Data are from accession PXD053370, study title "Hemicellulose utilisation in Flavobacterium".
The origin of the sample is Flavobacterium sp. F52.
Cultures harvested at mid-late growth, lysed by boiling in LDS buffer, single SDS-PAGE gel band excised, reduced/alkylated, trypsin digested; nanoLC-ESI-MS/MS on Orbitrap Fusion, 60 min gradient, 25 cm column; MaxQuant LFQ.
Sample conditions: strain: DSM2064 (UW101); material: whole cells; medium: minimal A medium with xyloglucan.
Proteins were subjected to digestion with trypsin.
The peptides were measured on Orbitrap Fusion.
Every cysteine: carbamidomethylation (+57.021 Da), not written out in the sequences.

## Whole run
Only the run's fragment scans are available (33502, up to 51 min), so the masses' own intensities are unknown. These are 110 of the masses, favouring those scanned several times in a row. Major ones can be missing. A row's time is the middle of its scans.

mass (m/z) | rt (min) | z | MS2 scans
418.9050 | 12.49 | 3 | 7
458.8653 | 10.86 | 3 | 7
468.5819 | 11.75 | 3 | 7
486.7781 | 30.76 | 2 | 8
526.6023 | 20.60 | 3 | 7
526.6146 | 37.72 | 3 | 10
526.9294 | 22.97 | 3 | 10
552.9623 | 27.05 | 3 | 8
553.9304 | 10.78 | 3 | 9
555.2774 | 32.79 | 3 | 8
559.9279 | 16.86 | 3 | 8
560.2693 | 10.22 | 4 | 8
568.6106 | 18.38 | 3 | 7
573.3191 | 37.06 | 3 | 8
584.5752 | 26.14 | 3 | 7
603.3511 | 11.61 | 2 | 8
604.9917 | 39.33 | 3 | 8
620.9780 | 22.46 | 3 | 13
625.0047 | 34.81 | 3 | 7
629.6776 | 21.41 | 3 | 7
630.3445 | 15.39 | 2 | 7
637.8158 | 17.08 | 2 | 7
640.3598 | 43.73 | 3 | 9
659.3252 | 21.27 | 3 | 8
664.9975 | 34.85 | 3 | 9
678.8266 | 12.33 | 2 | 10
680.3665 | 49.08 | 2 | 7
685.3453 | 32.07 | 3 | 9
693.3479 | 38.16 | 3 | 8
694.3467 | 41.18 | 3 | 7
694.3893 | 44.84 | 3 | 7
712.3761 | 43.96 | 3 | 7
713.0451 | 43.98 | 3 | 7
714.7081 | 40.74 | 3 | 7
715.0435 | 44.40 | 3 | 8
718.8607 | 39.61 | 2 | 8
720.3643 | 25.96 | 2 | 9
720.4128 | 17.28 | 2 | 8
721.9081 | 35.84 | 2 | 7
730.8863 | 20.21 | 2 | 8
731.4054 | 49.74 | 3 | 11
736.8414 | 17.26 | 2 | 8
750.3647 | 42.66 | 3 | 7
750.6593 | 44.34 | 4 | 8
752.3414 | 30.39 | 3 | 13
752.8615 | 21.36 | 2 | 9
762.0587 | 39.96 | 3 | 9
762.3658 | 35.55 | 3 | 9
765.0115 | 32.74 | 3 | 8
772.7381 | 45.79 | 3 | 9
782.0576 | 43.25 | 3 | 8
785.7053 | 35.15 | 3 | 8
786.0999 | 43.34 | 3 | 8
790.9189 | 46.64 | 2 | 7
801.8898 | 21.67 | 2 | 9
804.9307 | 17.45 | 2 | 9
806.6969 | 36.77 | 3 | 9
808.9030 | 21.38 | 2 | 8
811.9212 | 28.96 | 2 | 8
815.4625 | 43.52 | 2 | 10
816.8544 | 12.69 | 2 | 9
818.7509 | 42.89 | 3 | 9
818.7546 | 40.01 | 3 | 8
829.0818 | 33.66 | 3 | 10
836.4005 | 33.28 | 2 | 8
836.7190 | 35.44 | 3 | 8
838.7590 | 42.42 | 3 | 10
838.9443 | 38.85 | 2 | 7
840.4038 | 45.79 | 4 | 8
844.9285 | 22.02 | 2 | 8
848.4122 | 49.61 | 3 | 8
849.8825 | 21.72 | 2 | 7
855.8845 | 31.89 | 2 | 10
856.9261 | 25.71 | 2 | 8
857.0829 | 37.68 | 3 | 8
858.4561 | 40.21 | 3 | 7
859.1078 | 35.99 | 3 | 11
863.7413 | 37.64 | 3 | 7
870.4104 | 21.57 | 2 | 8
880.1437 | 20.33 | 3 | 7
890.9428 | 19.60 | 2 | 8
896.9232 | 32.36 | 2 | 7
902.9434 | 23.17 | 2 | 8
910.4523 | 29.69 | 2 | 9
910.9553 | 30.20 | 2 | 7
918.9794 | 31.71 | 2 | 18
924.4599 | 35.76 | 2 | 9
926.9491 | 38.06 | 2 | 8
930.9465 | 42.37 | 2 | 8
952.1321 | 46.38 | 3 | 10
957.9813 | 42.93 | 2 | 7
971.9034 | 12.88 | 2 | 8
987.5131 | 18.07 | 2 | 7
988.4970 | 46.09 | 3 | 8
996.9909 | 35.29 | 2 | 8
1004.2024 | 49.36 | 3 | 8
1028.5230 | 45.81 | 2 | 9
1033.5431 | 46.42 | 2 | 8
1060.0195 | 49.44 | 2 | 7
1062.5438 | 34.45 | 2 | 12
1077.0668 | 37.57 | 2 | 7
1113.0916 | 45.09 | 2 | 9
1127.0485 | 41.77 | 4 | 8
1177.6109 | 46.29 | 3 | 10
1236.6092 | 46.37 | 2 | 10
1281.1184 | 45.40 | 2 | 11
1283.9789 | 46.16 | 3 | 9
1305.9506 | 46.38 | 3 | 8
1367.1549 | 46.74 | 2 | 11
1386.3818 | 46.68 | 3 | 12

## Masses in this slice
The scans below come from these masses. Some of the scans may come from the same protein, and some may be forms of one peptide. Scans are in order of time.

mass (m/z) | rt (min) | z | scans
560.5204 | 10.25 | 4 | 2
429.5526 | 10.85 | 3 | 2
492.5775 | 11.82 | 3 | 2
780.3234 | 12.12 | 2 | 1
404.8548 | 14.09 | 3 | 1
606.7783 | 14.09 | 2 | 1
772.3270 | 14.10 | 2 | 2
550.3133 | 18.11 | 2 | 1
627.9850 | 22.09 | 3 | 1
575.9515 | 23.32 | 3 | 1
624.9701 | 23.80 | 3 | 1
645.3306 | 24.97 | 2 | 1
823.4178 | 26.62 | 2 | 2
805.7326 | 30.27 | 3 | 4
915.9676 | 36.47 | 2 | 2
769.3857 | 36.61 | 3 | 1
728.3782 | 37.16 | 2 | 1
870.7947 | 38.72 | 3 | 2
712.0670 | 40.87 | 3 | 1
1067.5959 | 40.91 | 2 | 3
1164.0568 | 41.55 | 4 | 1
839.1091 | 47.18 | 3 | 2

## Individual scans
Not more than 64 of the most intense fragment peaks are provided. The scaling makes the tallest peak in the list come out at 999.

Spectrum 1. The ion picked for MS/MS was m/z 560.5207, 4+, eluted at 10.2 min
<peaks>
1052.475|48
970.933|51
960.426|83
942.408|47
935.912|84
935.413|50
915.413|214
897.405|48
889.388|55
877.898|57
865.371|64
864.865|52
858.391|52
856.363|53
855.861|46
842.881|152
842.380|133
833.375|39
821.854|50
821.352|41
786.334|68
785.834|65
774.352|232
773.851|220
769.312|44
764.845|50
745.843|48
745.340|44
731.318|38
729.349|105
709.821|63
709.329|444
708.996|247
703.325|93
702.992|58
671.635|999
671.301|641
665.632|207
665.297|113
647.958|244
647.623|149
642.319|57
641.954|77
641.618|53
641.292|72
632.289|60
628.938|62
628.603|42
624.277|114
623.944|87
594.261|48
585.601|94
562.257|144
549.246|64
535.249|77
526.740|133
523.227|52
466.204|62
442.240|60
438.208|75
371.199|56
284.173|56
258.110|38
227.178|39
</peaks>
Peptide candidates: unassigned
Seems to contain ions of: ILAADAHGAHGTAHGESAEASHK [z=4] - 227.178 b2, 284.173 y2, 442.240 y4, 642.319 y6, 729.349 y7, 858.391 y8, 915.413 y9, 1052.475 y10

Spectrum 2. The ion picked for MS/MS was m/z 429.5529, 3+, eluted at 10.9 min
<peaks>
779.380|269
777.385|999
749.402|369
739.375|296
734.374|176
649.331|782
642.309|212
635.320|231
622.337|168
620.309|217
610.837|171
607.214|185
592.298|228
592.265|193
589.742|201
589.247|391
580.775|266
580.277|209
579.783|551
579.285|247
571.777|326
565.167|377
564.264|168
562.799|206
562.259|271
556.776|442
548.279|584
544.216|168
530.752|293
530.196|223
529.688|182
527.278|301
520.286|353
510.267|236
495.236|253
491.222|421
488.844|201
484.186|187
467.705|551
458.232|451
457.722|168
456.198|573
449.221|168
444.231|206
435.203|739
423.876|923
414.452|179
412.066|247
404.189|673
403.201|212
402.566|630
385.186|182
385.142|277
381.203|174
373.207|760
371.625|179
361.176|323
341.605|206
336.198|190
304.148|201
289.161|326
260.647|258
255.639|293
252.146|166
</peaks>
Peptide candidates:
1) YRDITQHPEK, 0.98
Fragment ions: 255.639 y4++, 373.207 y3, 423.876 precursor-NH3+++, 435.203 b3, 449.221 b7-NH3++, 457.722 b7++, 510.267 y4, 520.286 a4, 548.279 b4, 562.259 b9-NH3++, 620.309 y5-H2O, 649.331 b5, 739.375 y6, 777.385 b6

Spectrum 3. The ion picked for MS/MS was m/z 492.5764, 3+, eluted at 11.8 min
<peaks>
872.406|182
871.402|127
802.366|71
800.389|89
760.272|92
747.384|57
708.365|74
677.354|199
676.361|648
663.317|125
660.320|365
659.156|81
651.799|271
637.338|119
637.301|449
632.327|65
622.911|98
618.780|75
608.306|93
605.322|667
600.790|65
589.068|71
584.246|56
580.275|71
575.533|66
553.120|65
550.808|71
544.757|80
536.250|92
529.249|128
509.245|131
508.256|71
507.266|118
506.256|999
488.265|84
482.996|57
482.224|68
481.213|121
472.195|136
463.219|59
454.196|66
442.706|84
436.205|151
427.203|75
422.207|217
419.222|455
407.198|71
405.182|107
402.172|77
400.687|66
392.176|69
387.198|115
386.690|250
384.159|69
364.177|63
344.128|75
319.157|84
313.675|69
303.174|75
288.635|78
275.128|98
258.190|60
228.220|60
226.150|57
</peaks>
Peptide candidates:
1) GVSHQQYAVSSANK, 0.99
Fragment ions: 319.157 b6++, 392.176 b7-NH3++, 400.687 b7++, 419.222 y4, 427.203 b8-H2O++, 436.205 b8++, 481.213 int SHQQ, 506.256 y5, 509.245 b5, 529.249 b10++, 605.322 y6, 637.301 b6, 651.799 y12-NH3++, 660.320 y12++, 676.361 y7, 871.402 b8

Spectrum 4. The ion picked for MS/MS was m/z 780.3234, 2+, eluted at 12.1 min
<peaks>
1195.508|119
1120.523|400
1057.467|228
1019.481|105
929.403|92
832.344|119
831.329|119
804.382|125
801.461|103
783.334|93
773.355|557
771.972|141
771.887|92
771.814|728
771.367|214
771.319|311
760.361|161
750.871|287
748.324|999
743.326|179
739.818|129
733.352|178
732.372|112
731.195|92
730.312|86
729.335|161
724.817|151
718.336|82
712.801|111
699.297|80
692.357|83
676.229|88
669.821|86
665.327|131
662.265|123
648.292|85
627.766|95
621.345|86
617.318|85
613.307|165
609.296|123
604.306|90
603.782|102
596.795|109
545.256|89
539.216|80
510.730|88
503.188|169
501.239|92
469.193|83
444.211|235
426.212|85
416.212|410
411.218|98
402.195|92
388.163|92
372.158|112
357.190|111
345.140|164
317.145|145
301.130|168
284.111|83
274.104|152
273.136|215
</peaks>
Peptide candidates:
1) HYSDQAEM[Oxidation]YNTGK, 0.90
Fragment ions: 273.136 a2, 301.130 b2, 388.163 b3, 402.195 y4-NH3, 503.188 b4, 665.327 y6-CH4SO, 729.335 y6, 748.324 precursor-CH4SO++, 771.319 precursor-H2O++, 771.814 precursor-NH3++, 831.329 b7, 929.403 y8, 1057.467 y9

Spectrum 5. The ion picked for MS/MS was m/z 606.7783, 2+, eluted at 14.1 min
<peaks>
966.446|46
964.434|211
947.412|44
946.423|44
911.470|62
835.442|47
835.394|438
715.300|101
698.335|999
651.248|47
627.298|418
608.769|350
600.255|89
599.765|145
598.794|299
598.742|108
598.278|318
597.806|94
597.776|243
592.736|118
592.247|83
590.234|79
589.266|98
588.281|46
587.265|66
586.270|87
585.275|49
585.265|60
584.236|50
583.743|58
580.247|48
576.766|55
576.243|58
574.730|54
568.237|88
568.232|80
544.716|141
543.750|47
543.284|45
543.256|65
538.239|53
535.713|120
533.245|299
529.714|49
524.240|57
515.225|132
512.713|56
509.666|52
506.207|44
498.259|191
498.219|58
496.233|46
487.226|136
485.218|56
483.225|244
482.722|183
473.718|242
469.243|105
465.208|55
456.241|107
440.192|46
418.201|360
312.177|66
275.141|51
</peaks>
Peptide candidates:
1) FTEHAEWHR, 0.99
Fragment ions: 312.177 y2, 418.201 y6++, 473.718 y7-H2O++, 482.722 y7++, 487.226 a4, 498.259 y3, 515.225 b4, 524.240 y8-H2O++, 533.245 y8++, 597.776 precursor-H2O++, 598.278 precursor-H2O++ isotope, 627.298 y4, 698.335 y5, 715.300 b6, 835.394 y6, 946.423 y7-H2O, 947.412 y7-NH3, 964.434 y7

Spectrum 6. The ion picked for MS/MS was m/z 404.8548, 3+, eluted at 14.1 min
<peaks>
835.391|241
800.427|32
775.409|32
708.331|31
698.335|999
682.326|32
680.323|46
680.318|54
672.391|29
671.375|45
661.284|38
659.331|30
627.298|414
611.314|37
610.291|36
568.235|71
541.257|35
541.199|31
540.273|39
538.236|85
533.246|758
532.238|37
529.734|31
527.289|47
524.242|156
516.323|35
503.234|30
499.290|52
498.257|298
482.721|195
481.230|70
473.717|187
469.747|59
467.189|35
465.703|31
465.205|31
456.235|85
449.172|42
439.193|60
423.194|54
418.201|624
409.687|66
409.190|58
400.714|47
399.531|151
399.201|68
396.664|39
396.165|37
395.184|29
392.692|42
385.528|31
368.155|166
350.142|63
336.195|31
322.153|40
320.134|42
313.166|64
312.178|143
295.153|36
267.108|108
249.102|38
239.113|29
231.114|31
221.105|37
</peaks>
The same neutral mass as scan 5, at another charge and at about the same time. The peaks in common include that scan's y2, y3, y4, y5, y6, y6++, y7++ and y8++.
Peptide candidates:
1) FTEHAEWHR, 0.99
Fragment ions: 231.114 b2-H2O, 239.113 int EH-CO, 267.108 int EH, 295.153 y2-NH3, 312.178 y2, 322.153 y7+++, 368.155 int TEH, 409.687 y6-NH3++, 418.201 y6++, 439.193 int TEHA, 467.189 int EHAE, 473.717 y7-H2O++, 481.230 y3-NH3, 482.721 y7++, 498.257 y3, 524.242 y8-H2O++, 533.246 y8++, 627.298 y4, 680.323 y5-H2O, 698.335 y5, 835.391 y6

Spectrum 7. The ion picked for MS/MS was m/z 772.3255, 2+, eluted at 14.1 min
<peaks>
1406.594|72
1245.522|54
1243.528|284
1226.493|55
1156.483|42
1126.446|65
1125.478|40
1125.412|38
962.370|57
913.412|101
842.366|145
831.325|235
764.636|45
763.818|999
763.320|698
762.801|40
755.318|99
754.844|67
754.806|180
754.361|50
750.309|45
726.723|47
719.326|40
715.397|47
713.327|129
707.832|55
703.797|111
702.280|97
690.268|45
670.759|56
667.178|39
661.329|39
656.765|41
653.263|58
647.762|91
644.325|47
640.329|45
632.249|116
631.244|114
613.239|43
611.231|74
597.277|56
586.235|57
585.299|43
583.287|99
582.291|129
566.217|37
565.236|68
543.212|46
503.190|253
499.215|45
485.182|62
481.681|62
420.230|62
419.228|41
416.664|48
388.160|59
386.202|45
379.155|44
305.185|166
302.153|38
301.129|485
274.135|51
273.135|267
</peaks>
Compared with scan 4, this peptide measures about 16.00 Da lighter. Recurring here: that scan's b2, b3, b4 and b7. Shifted by that mass: that scan's y6 to 713.327, y8 to 913.412.
Peptide candidates:
1) HYSDQAEMYNTGK, 0.99
Fragment ions: 273.135 a2, 301.129 b2, 305.185 y3, 388.160 b3, 419.228 y4, 481.681 b8++, 485.182 b4-H2O, 503.190 b4, 582.291 y5, 611.231 b10-H2O++, 613.239 b5-H2O, 631.244 b5, 670.759 b11++, 690.268 b12-H2O++, 702.280 b6, 703.797 y12++, 713.327 y6, 763.320 precursor-H2O++, 763.818 precursor-NH3++, 831.325 b7, 842.366 y7, 913.412 y8, 962.370 b8, 1125.412 b9, 1156.483 y10, 1226.493 y11-NH3, 1243.528 y11, 1406.594 y12

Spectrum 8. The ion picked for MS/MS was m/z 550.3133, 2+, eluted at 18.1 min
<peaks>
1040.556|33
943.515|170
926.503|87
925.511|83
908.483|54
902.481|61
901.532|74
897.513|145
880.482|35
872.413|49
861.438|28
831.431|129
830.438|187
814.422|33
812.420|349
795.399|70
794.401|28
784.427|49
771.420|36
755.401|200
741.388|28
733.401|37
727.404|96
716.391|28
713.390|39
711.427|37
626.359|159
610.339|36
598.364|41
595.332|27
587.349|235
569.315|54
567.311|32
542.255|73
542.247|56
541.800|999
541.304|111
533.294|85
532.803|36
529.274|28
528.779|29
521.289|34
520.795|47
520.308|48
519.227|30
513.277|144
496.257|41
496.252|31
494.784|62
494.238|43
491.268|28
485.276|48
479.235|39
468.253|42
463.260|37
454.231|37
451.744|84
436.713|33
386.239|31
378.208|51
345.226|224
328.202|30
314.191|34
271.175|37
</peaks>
Peptide candidates:
1) RLNEIEGIR, 0.99
Fragment ions: 271.175 y2-NH3, 328.202 y3-NH3, 345.226 y3, 378.208 b6++, 463.260 b8++, 496.252 b4-NH3, 513.277 b4, 541.304 precursor-H2O++, 541.800 precursor-NH3++, 587.349 y5, 598.364 a5, 626.359 b5, 716.391 y6, 727.404 a6, 755.401 b6, 784.427 a7, 794.401 b7-H2O, 795.399 b7-NH3, 812.420 b7, 830.438 y7, 897.513 a8, 908.483 b8-NH3, 925.511 b8, 926.503 y8-NH3, 943.515 y8

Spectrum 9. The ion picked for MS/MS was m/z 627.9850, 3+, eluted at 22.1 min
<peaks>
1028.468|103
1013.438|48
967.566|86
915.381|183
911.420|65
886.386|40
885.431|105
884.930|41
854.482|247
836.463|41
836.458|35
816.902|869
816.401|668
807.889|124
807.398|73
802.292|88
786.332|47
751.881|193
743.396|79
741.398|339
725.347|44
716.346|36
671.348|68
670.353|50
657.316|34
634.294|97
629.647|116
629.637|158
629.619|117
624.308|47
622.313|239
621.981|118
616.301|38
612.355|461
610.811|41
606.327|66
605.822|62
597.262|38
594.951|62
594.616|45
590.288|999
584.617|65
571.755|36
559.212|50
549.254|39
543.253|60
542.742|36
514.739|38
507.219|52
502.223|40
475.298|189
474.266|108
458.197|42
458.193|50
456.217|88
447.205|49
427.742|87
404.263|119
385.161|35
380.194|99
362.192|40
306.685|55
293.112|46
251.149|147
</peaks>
Peptide candidates:
1) IHEYENELLEHATKR, 0.99
Fragment ions: 251.149 b2, 293.112 int EY, 306.685 y5++, 362.192 y6-H2O++, 380.194 b3, 385.161 b6-NH3++, 404.263 y3, 427.742 y7++, 458.197 b7++, 475.298 y4, 514.739 b8++, 543.253 b4, 559.212 int HEYE, 590.288 y14+++, 605.822 y10++, 606.327 y10++ isotope, 612.355 y5, 621.981 precursor-H2O+++, 622.313 precursor-NH3+++, 670.353 y11++, 741.398 y6, 751.881 y12++, 786.332 b6, 807.398 y13-H2O++, 807.889 y13-NH3++, 816.401 y13++, 816.902 y13++ isotope, 836.463 y7-H2O, 854.482 y7, 884.930 y14++, 915.381 b7, 967.566 y8, 1028.468 b8

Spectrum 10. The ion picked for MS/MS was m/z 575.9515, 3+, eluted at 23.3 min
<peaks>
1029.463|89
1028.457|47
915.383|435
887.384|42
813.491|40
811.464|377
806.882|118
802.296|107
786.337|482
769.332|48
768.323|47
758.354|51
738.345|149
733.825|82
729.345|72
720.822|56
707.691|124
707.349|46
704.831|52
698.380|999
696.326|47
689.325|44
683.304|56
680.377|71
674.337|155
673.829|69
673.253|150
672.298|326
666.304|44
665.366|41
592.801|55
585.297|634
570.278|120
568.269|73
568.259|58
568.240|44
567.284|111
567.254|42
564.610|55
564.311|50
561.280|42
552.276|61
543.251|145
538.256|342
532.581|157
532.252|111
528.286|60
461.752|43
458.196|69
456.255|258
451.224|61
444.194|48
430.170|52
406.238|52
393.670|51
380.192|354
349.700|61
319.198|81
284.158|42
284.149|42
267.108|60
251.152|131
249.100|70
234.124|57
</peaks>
Against scan 9, the neutral mass is about 156.10 Da lighter. Recurring here: scan 9's b2, b3, b4, b6, b7, b7++ and b8. Moved by the same mass, divided by the ion's charge: that scan's y4 to 319.198 (y3 here), y5 to 456.255 (y4 here), y6 to 585.297 (y5 here), y7 to 698.380 (y6 here), y7++ to 349.700 (y6++ here).
Peptide candidates:
1) IHEYENELLEHATK, 0.99
Fragment ions: 249.100 int HE-H2O, 251.152 b2, 267.108 int HE, 284.149 y5-H2O++, 319.198 y3, 349.700 y6++, 380.192 b3, 393.670 b6++, 406.238 y7++, 430.170 int HEY, 456.255 y4, 458.196 b7++, 461.752 y8-H2O++, 538.256 y13+++, 543.251 b4, 567.284 y5-H2O, 568.269 y5-NH3, 570.278 precursor-NH3+++, 585.297 y5, 672.298 b5, 673.829 y11++, 680.377 y6-H2O, 698.380 y6, 729.345 y12-H2O++, 738.345 y12++, 768.323 b6-H2O, 786.337 b6, 806.882 y13++, 811.464 y7, 887.384 a7, 915.383 b7, 1028.457 b8

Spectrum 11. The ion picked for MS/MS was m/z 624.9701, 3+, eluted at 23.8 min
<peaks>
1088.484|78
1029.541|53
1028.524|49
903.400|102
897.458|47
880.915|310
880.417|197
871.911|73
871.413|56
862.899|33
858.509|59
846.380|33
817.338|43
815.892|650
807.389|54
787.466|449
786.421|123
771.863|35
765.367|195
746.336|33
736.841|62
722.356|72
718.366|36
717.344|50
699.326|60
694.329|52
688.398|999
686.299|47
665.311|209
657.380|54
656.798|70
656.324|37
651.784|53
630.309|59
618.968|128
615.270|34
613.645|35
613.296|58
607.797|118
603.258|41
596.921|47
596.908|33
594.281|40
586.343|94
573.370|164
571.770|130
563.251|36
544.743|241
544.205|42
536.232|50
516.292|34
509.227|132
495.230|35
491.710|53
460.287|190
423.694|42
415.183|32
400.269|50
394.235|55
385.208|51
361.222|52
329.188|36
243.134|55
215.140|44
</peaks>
Peptide candidates:
1) IETSIDGENQEAWRPK, 0.99
Fragment ions: 215.140 a2, 243.134 b2, 400.269 y3, 415.183 int IDGE, 586.343 y4, 607.797 y10++, 618.968 precursor-H2O+++, 656.798 y11-NH3++, 657.380 y5, 665.311 y11++, 765.367 y13++, 786.421 y6, 815.892 y14++, 871.413 y15-H2O++, 871.911 y15-H2O++ isotope, 880.417 y15++, 880.915 y15++ isotope, 897.458 y7-NH3, 1028.524 y8
Likely also present: TVKGEDSEGNAVDIVVSR [z=3] - 460.287 y4, 573.370 y5, 630.309 b6, 688.398 y6, 717.344 b7, 787.466 y7, 846.380 b8, 903.400 b9, 1088.484 b11

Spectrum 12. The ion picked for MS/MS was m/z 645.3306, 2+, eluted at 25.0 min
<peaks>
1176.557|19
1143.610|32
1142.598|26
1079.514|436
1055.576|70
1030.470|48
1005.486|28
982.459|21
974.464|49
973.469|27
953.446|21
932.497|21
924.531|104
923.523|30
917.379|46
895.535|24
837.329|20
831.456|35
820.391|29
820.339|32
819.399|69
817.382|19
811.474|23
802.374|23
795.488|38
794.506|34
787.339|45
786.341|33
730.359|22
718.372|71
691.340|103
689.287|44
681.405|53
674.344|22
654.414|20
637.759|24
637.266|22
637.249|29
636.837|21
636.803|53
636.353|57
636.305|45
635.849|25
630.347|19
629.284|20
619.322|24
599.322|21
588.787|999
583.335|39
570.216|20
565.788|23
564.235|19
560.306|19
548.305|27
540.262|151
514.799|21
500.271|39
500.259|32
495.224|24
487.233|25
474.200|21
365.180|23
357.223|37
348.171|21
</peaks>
Peptide candidates:
1) LPPYQGGGEMIK, 0.99
Fragment ions: 540.262 y10++, 588.787 y11++, 599.322 b5, 691.340 y7, 802.374 y8-NH3, 819.399 y8, 982.459 y9, 1030.470 b10, 1079.514 y10, 1176.557 y11

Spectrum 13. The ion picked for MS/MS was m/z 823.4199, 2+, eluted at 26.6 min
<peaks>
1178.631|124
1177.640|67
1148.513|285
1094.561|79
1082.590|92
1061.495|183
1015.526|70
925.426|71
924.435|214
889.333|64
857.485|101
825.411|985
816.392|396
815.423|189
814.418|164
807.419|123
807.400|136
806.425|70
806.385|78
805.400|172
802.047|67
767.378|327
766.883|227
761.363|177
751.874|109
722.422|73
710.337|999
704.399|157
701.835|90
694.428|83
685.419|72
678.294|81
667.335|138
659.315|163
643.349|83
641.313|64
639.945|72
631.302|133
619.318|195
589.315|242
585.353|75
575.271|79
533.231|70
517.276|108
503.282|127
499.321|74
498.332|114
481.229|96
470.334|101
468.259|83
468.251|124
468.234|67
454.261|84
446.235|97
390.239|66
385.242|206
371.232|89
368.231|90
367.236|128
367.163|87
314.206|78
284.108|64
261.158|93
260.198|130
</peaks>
Peptide candidates:
1) IISAISHYEENELK, 0.99
Fragment ions: 260.198 y2, 314.206 b3, 367.236 b4-H2O, 371.232 y3-H2O, 385.242 b4, 470.334 a5, 498.332 b5, 503.282 y4, 585.353 b6, 631.302 y10++, 694.428 a7, 701.835 y12-NH3++, 704.399 b7-H2O, 710.337 y12++, 722.422 b7, 761.363 y6, 766.883 y13++, 767.378 y13++ isotope, 814.418 precursor-H2O++, 924.435 y7, 1061.495 y8, 1148.513 y9

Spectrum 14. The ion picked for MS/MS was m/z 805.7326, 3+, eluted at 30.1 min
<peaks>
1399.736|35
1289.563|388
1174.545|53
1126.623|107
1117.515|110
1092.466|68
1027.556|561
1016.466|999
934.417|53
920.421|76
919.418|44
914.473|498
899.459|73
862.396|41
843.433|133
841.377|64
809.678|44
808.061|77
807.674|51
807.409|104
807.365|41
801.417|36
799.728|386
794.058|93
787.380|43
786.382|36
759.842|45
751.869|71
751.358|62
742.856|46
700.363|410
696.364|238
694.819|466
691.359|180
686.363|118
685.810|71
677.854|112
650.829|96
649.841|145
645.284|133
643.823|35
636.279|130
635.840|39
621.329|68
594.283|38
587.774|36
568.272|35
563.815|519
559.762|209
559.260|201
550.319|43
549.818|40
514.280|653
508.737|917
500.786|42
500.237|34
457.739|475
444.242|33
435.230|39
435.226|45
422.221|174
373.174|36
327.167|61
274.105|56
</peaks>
Peptide candidates:
1) KPEAAAQFALVN[Deamidated]GTPGGTSSYGYK, 0.85
Fragment ions: 274.105 int N[Deamidated]GT, 373.174 int VN[Deamidated]GT, 422.221 b8++, 457.739 b9++, 508.737 y10++, 514.280 b10++, 559.260 y11++, 559.762 y11++ isotope, 563.815 b11++, 568.272 int PEAAAQ, 587.774 y12++, 621.329 b12++, 636.279 y13-H2O++, 645.284 y13++, 649.841 b13++, 685.810 y14-H2O++, 691.359 b14-H2O++, 694.819 y14++, 696.364 b7, 700.363 b14++, 751.358 y15++, 799.728 precursor-H2O+++, 843.433 b8, 862.396 y8, 914.473 b9, 919.418 y9, 1016.466 y10, 1027.556 b10, 1117.515 y11, 1126.623 b11, 1174.545 y12, 1289.563 y13

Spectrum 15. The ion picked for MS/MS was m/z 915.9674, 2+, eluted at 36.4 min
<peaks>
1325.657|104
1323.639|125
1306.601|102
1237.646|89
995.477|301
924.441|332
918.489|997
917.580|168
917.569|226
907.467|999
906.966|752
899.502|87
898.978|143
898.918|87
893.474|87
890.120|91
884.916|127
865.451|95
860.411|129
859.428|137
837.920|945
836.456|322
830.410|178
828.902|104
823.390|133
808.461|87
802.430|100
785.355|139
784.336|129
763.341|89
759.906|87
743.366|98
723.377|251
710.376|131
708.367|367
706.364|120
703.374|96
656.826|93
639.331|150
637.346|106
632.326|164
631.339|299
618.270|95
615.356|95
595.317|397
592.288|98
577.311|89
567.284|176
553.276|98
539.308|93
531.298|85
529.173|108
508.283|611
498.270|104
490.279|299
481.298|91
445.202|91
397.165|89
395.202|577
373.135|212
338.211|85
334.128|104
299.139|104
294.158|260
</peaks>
Peptide candidates:
1) GVHTLSQLATDAYEVAR, 0.99
Fragment ions: 294.158 b3, 395.202 b4, 490.279 b5-H2O, 508.283 b5, 553.276 b11-H2O++, 577.311 b6-H2O, 595.317 b6, 708.367 y6, 723.377 b7, 808.461 a8, 823.390 y7, 828.902 b16++, 836.456 b8, 837.920 y15++, 906.966 precursor-H2O++, 907.467 precursor-NH3++, 924.441 y8, 995.477 y9, 1306.601 y12-NH3, 1323.639 y12

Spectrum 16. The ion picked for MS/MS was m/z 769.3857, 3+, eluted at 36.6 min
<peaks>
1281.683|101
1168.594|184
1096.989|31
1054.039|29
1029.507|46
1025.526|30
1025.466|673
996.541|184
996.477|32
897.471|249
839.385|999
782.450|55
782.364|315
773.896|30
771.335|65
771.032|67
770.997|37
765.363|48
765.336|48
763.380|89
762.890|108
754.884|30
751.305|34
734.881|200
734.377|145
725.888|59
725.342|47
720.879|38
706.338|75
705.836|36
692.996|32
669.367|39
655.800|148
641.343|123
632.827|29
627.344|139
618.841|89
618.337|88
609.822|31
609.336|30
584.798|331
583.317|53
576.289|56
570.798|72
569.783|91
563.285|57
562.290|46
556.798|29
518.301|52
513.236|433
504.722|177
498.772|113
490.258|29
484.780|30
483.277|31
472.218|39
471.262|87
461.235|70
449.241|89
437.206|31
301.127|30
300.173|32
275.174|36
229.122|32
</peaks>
Peptide candidates: not identified

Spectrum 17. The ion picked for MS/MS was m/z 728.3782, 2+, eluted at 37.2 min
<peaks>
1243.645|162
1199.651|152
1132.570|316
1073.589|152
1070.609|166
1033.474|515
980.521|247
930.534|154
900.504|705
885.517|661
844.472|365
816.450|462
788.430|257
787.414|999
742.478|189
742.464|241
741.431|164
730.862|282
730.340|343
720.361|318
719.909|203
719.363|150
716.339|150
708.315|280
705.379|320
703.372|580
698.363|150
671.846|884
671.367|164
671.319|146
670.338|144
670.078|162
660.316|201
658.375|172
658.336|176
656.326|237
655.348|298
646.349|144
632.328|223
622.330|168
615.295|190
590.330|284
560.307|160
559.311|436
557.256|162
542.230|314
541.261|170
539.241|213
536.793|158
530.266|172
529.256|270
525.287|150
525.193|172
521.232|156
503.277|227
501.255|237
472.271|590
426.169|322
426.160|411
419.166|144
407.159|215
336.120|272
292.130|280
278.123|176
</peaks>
Peptide candidates:
1) LEAYYLALTNER, 0.90
Fragment ions: 632.328 y5, 671.846 y11++, 703.372 y6, 719.363 precursor-H2O++, 816.450 y7
Likely also present: EQEGLIDISPLDK [z=2] - 557.256 b5, 559.311 y5, 670.338 b6, 900.504 y8, 1070.609 y10, 1199.651 y11

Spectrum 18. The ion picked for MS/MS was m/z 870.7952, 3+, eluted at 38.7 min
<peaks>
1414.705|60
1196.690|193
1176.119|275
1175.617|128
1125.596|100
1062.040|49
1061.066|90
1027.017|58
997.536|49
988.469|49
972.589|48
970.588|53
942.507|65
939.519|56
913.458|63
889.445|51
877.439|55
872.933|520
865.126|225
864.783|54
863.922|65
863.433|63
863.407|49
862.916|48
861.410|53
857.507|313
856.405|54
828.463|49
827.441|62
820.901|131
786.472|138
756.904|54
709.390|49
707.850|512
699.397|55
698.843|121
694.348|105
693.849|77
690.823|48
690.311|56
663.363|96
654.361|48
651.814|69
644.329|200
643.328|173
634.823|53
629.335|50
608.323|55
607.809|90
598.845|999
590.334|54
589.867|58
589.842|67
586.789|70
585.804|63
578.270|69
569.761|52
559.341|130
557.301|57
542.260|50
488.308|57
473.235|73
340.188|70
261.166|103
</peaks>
Peptide candidates:
1) IFTEQNRPDLAEPELAQVAVIEK, 0.99
Fragment ions: 340.188 int PEL, 473.235 b4-H2O, 488.308 y4, 542.260 b9-H2O++, 559.341 y5, 589.842 y11-H2O++, 590.334 y11-NH3++, 598.845 y11++, 607.809 b10++, 634.823 b11-NH3++, 643.328 b11++, 654.361 y12-H2O++, 663.363 y12++, 698.843 b12-H2O++, 707.850 b12++, 786.472 y7, 820.901 b14++, 857.507 y8, 864.783 precursor-H2O+++, 865.126 precursor-NH3+++, 877.439 b15++, 889.445 b7, 939.519 y17++, 970.588 y9, 1062.040 b19++, 1175.617 y21++, 1176.119 y21++ isotope, 1196.690 y11, 1414.705 b12

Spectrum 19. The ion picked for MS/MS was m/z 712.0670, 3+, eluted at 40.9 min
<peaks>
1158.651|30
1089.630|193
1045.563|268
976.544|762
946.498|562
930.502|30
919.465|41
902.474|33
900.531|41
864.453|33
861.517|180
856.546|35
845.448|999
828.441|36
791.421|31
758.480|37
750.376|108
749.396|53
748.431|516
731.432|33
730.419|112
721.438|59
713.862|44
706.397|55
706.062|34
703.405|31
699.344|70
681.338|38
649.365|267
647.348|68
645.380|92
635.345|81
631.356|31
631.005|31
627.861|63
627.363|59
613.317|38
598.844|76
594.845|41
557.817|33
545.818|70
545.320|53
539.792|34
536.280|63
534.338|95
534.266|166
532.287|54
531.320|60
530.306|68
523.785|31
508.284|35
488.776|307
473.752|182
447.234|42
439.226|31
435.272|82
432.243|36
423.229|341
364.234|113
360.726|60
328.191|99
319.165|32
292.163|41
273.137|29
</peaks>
Peptide candidates:
1) LIHAVDVIDIVTPTLSHYK, 0.99
Fragment ions: 292.163 y2-H2O, 364.234 b3, 423.229 y7++, 435.272 b4, 439.226 int TLSH, 447.234 y3, 473.752 y8++, 488.776 b9++, 534.266 y4, 534.338 b5, 536.280 int PTLSH, 545.320 b10++, 545.818 b10++ isotope, 594.845 b11++, 631.356 b6-H2O, 645.380 b12++, 647.348 y5, 649.365 b6, 699.344 int PTLSHY, 706.062 precursor-H2O+++, 706.397 precursor-NH3+++, 730.419 b7-H2O, 748.431 b7, 845.448 y7, 861.517 b8, 946.498 y8, 976.544 b9, 1045.563 y9, 1089.630 b10, 1158.651 y10

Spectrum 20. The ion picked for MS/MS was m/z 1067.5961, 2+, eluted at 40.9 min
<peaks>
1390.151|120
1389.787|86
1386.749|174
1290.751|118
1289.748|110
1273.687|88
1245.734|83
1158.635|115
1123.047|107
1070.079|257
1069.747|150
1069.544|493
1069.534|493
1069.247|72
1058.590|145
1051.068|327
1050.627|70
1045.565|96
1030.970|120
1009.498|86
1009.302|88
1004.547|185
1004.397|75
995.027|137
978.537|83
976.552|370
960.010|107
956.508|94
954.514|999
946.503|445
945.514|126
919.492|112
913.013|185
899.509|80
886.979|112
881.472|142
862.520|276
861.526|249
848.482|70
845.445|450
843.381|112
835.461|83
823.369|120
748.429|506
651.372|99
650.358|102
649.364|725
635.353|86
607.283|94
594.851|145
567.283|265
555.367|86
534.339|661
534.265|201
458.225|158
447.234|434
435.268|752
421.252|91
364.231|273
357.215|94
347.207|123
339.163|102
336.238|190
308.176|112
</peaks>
Same neutral mass as scan 19, at another charge and at about the same time. Shared peaks include scan 19's b9, b11++, y3, y4, y7, y8, y9 and y10.
Peptide candidates:
1) LIHAVDVIDIVTPTLSHYK, 0.99
Fragment ions: 336.238 a3, 364.231 b3, 421.252 int IHAV, 435.268 b4, 447.234 y3, 534.265 y4, 534.339 b5, 594.851 b11++, 649.364 b6, 748.429 b7, 845.445 y7, 861.526 b8, 913.013 b17++, 945.514 y17-H2O++, 946.503 y8, 954.514 y17++, 976.552 b9, 1045.565 y9, 1058.590 precursor-H2O++, 1158.635 y10, 1273.687 y11, 1289.748 b12, 1290.751 b12 isotope, 1386.749 y12

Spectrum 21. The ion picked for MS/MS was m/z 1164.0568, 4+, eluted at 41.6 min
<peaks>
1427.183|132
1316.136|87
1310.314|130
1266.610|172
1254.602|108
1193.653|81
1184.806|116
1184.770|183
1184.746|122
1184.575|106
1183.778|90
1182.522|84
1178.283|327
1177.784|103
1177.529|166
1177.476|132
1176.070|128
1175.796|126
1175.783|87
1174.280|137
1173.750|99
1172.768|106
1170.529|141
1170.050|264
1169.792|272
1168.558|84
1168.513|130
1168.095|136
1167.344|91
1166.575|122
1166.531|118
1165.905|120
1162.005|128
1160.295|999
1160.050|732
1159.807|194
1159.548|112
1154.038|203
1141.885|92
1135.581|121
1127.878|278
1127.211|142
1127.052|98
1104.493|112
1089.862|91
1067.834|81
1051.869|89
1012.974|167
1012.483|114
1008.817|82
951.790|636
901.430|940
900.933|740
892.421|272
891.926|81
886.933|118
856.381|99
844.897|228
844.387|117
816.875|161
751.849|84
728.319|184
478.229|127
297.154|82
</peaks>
Peptide candidates: unidentified

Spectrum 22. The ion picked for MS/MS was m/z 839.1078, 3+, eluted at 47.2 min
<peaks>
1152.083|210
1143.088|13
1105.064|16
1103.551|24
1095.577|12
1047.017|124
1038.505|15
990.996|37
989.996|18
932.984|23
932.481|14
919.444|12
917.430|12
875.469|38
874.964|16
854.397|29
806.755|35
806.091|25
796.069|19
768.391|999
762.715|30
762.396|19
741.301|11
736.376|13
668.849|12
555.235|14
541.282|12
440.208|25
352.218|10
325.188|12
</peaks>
Peptide candidates:
1) VIPIDDNGELIIEEFDKLLSDK, 0.90
Fragment ions: 352.218 y6++, 555.235 int PIDDN, 668.849 y11++, 768.391 y20+++, 874.964 y15++, 1038.505 y18-NH3++, 1047.017 y18++, 1103.551 y19++, 1152.083 y20++

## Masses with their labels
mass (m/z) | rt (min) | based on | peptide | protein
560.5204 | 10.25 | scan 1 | not assigned | -
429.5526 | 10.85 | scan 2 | YRDITQHPEK | -
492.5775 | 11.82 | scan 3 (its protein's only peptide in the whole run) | GVSHQQYAVSSANK | Glutamyl-tRNA synthetase (A0ABY0LCB3) (rests on one peptide)
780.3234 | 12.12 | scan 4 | HYSDQAEM[Oxidation]YNTGK | -
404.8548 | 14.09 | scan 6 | FTEHAEWHR | -
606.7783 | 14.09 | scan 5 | FTEHAEWHR | -
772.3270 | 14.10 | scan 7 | HYSDQAEMYNTGK | -
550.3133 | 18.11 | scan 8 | RLNEIEGIR | Cysteine desulfurase (A0A444W2Z8)
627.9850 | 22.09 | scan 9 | IHEYENELLEHATKR | Cysteine desulfurase (A0A444W2Z8)
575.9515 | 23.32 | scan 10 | IHEYENELLEHATK | Cysteine desulfurase (A0A444W2Z8)
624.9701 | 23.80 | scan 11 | IETSIDGENQEAWRPK | -
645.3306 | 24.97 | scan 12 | LPPYQGGGEMIK | Cysteine desulfurase (A0A444W2Z8)
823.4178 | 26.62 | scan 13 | IISAISHYEENELK | -
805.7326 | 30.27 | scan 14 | KPEAAAQFALVN[Deamidated]GTPGGTSSYGYK | -
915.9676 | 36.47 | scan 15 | GVHTLSQLATDAYEVAR | Cysteine desulfurase (A0A444W2Z8)
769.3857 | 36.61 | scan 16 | not assigned | -
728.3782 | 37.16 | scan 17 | LEAYYLALTNER | -
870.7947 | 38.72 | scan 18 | IFTEQNRPDLAEPELAQVAVIEK | Yqey-like protein (A0AAC9CZZ6)
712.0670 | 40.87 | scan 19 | LIHAVDVIDIVTPTLSHYK | Oxidoreductase domain-containing protein (A0A444VS81)
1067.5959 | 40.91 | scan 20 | LIHAVDVIDIVTPTLSHYK | Oxidoreductase domain-containing protein (A0A444VS81)
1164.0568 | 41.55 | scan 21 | not assigned | -
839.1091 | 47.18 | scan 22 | VIPIDDNGELIIEEFDKLLSDK | Cysteine desulfurase (A0A444W2Z8)

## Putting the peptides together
- Scans 8, 9, 10, 12, 15 and 22: 6 peptides of Cysteine desulfurase (NU08_0774, A0A444W2Z8, Flavobacterium anhuiense). These scans cover residues 56-72, 141-162, 244-255 and 299-321 of its 404 residues.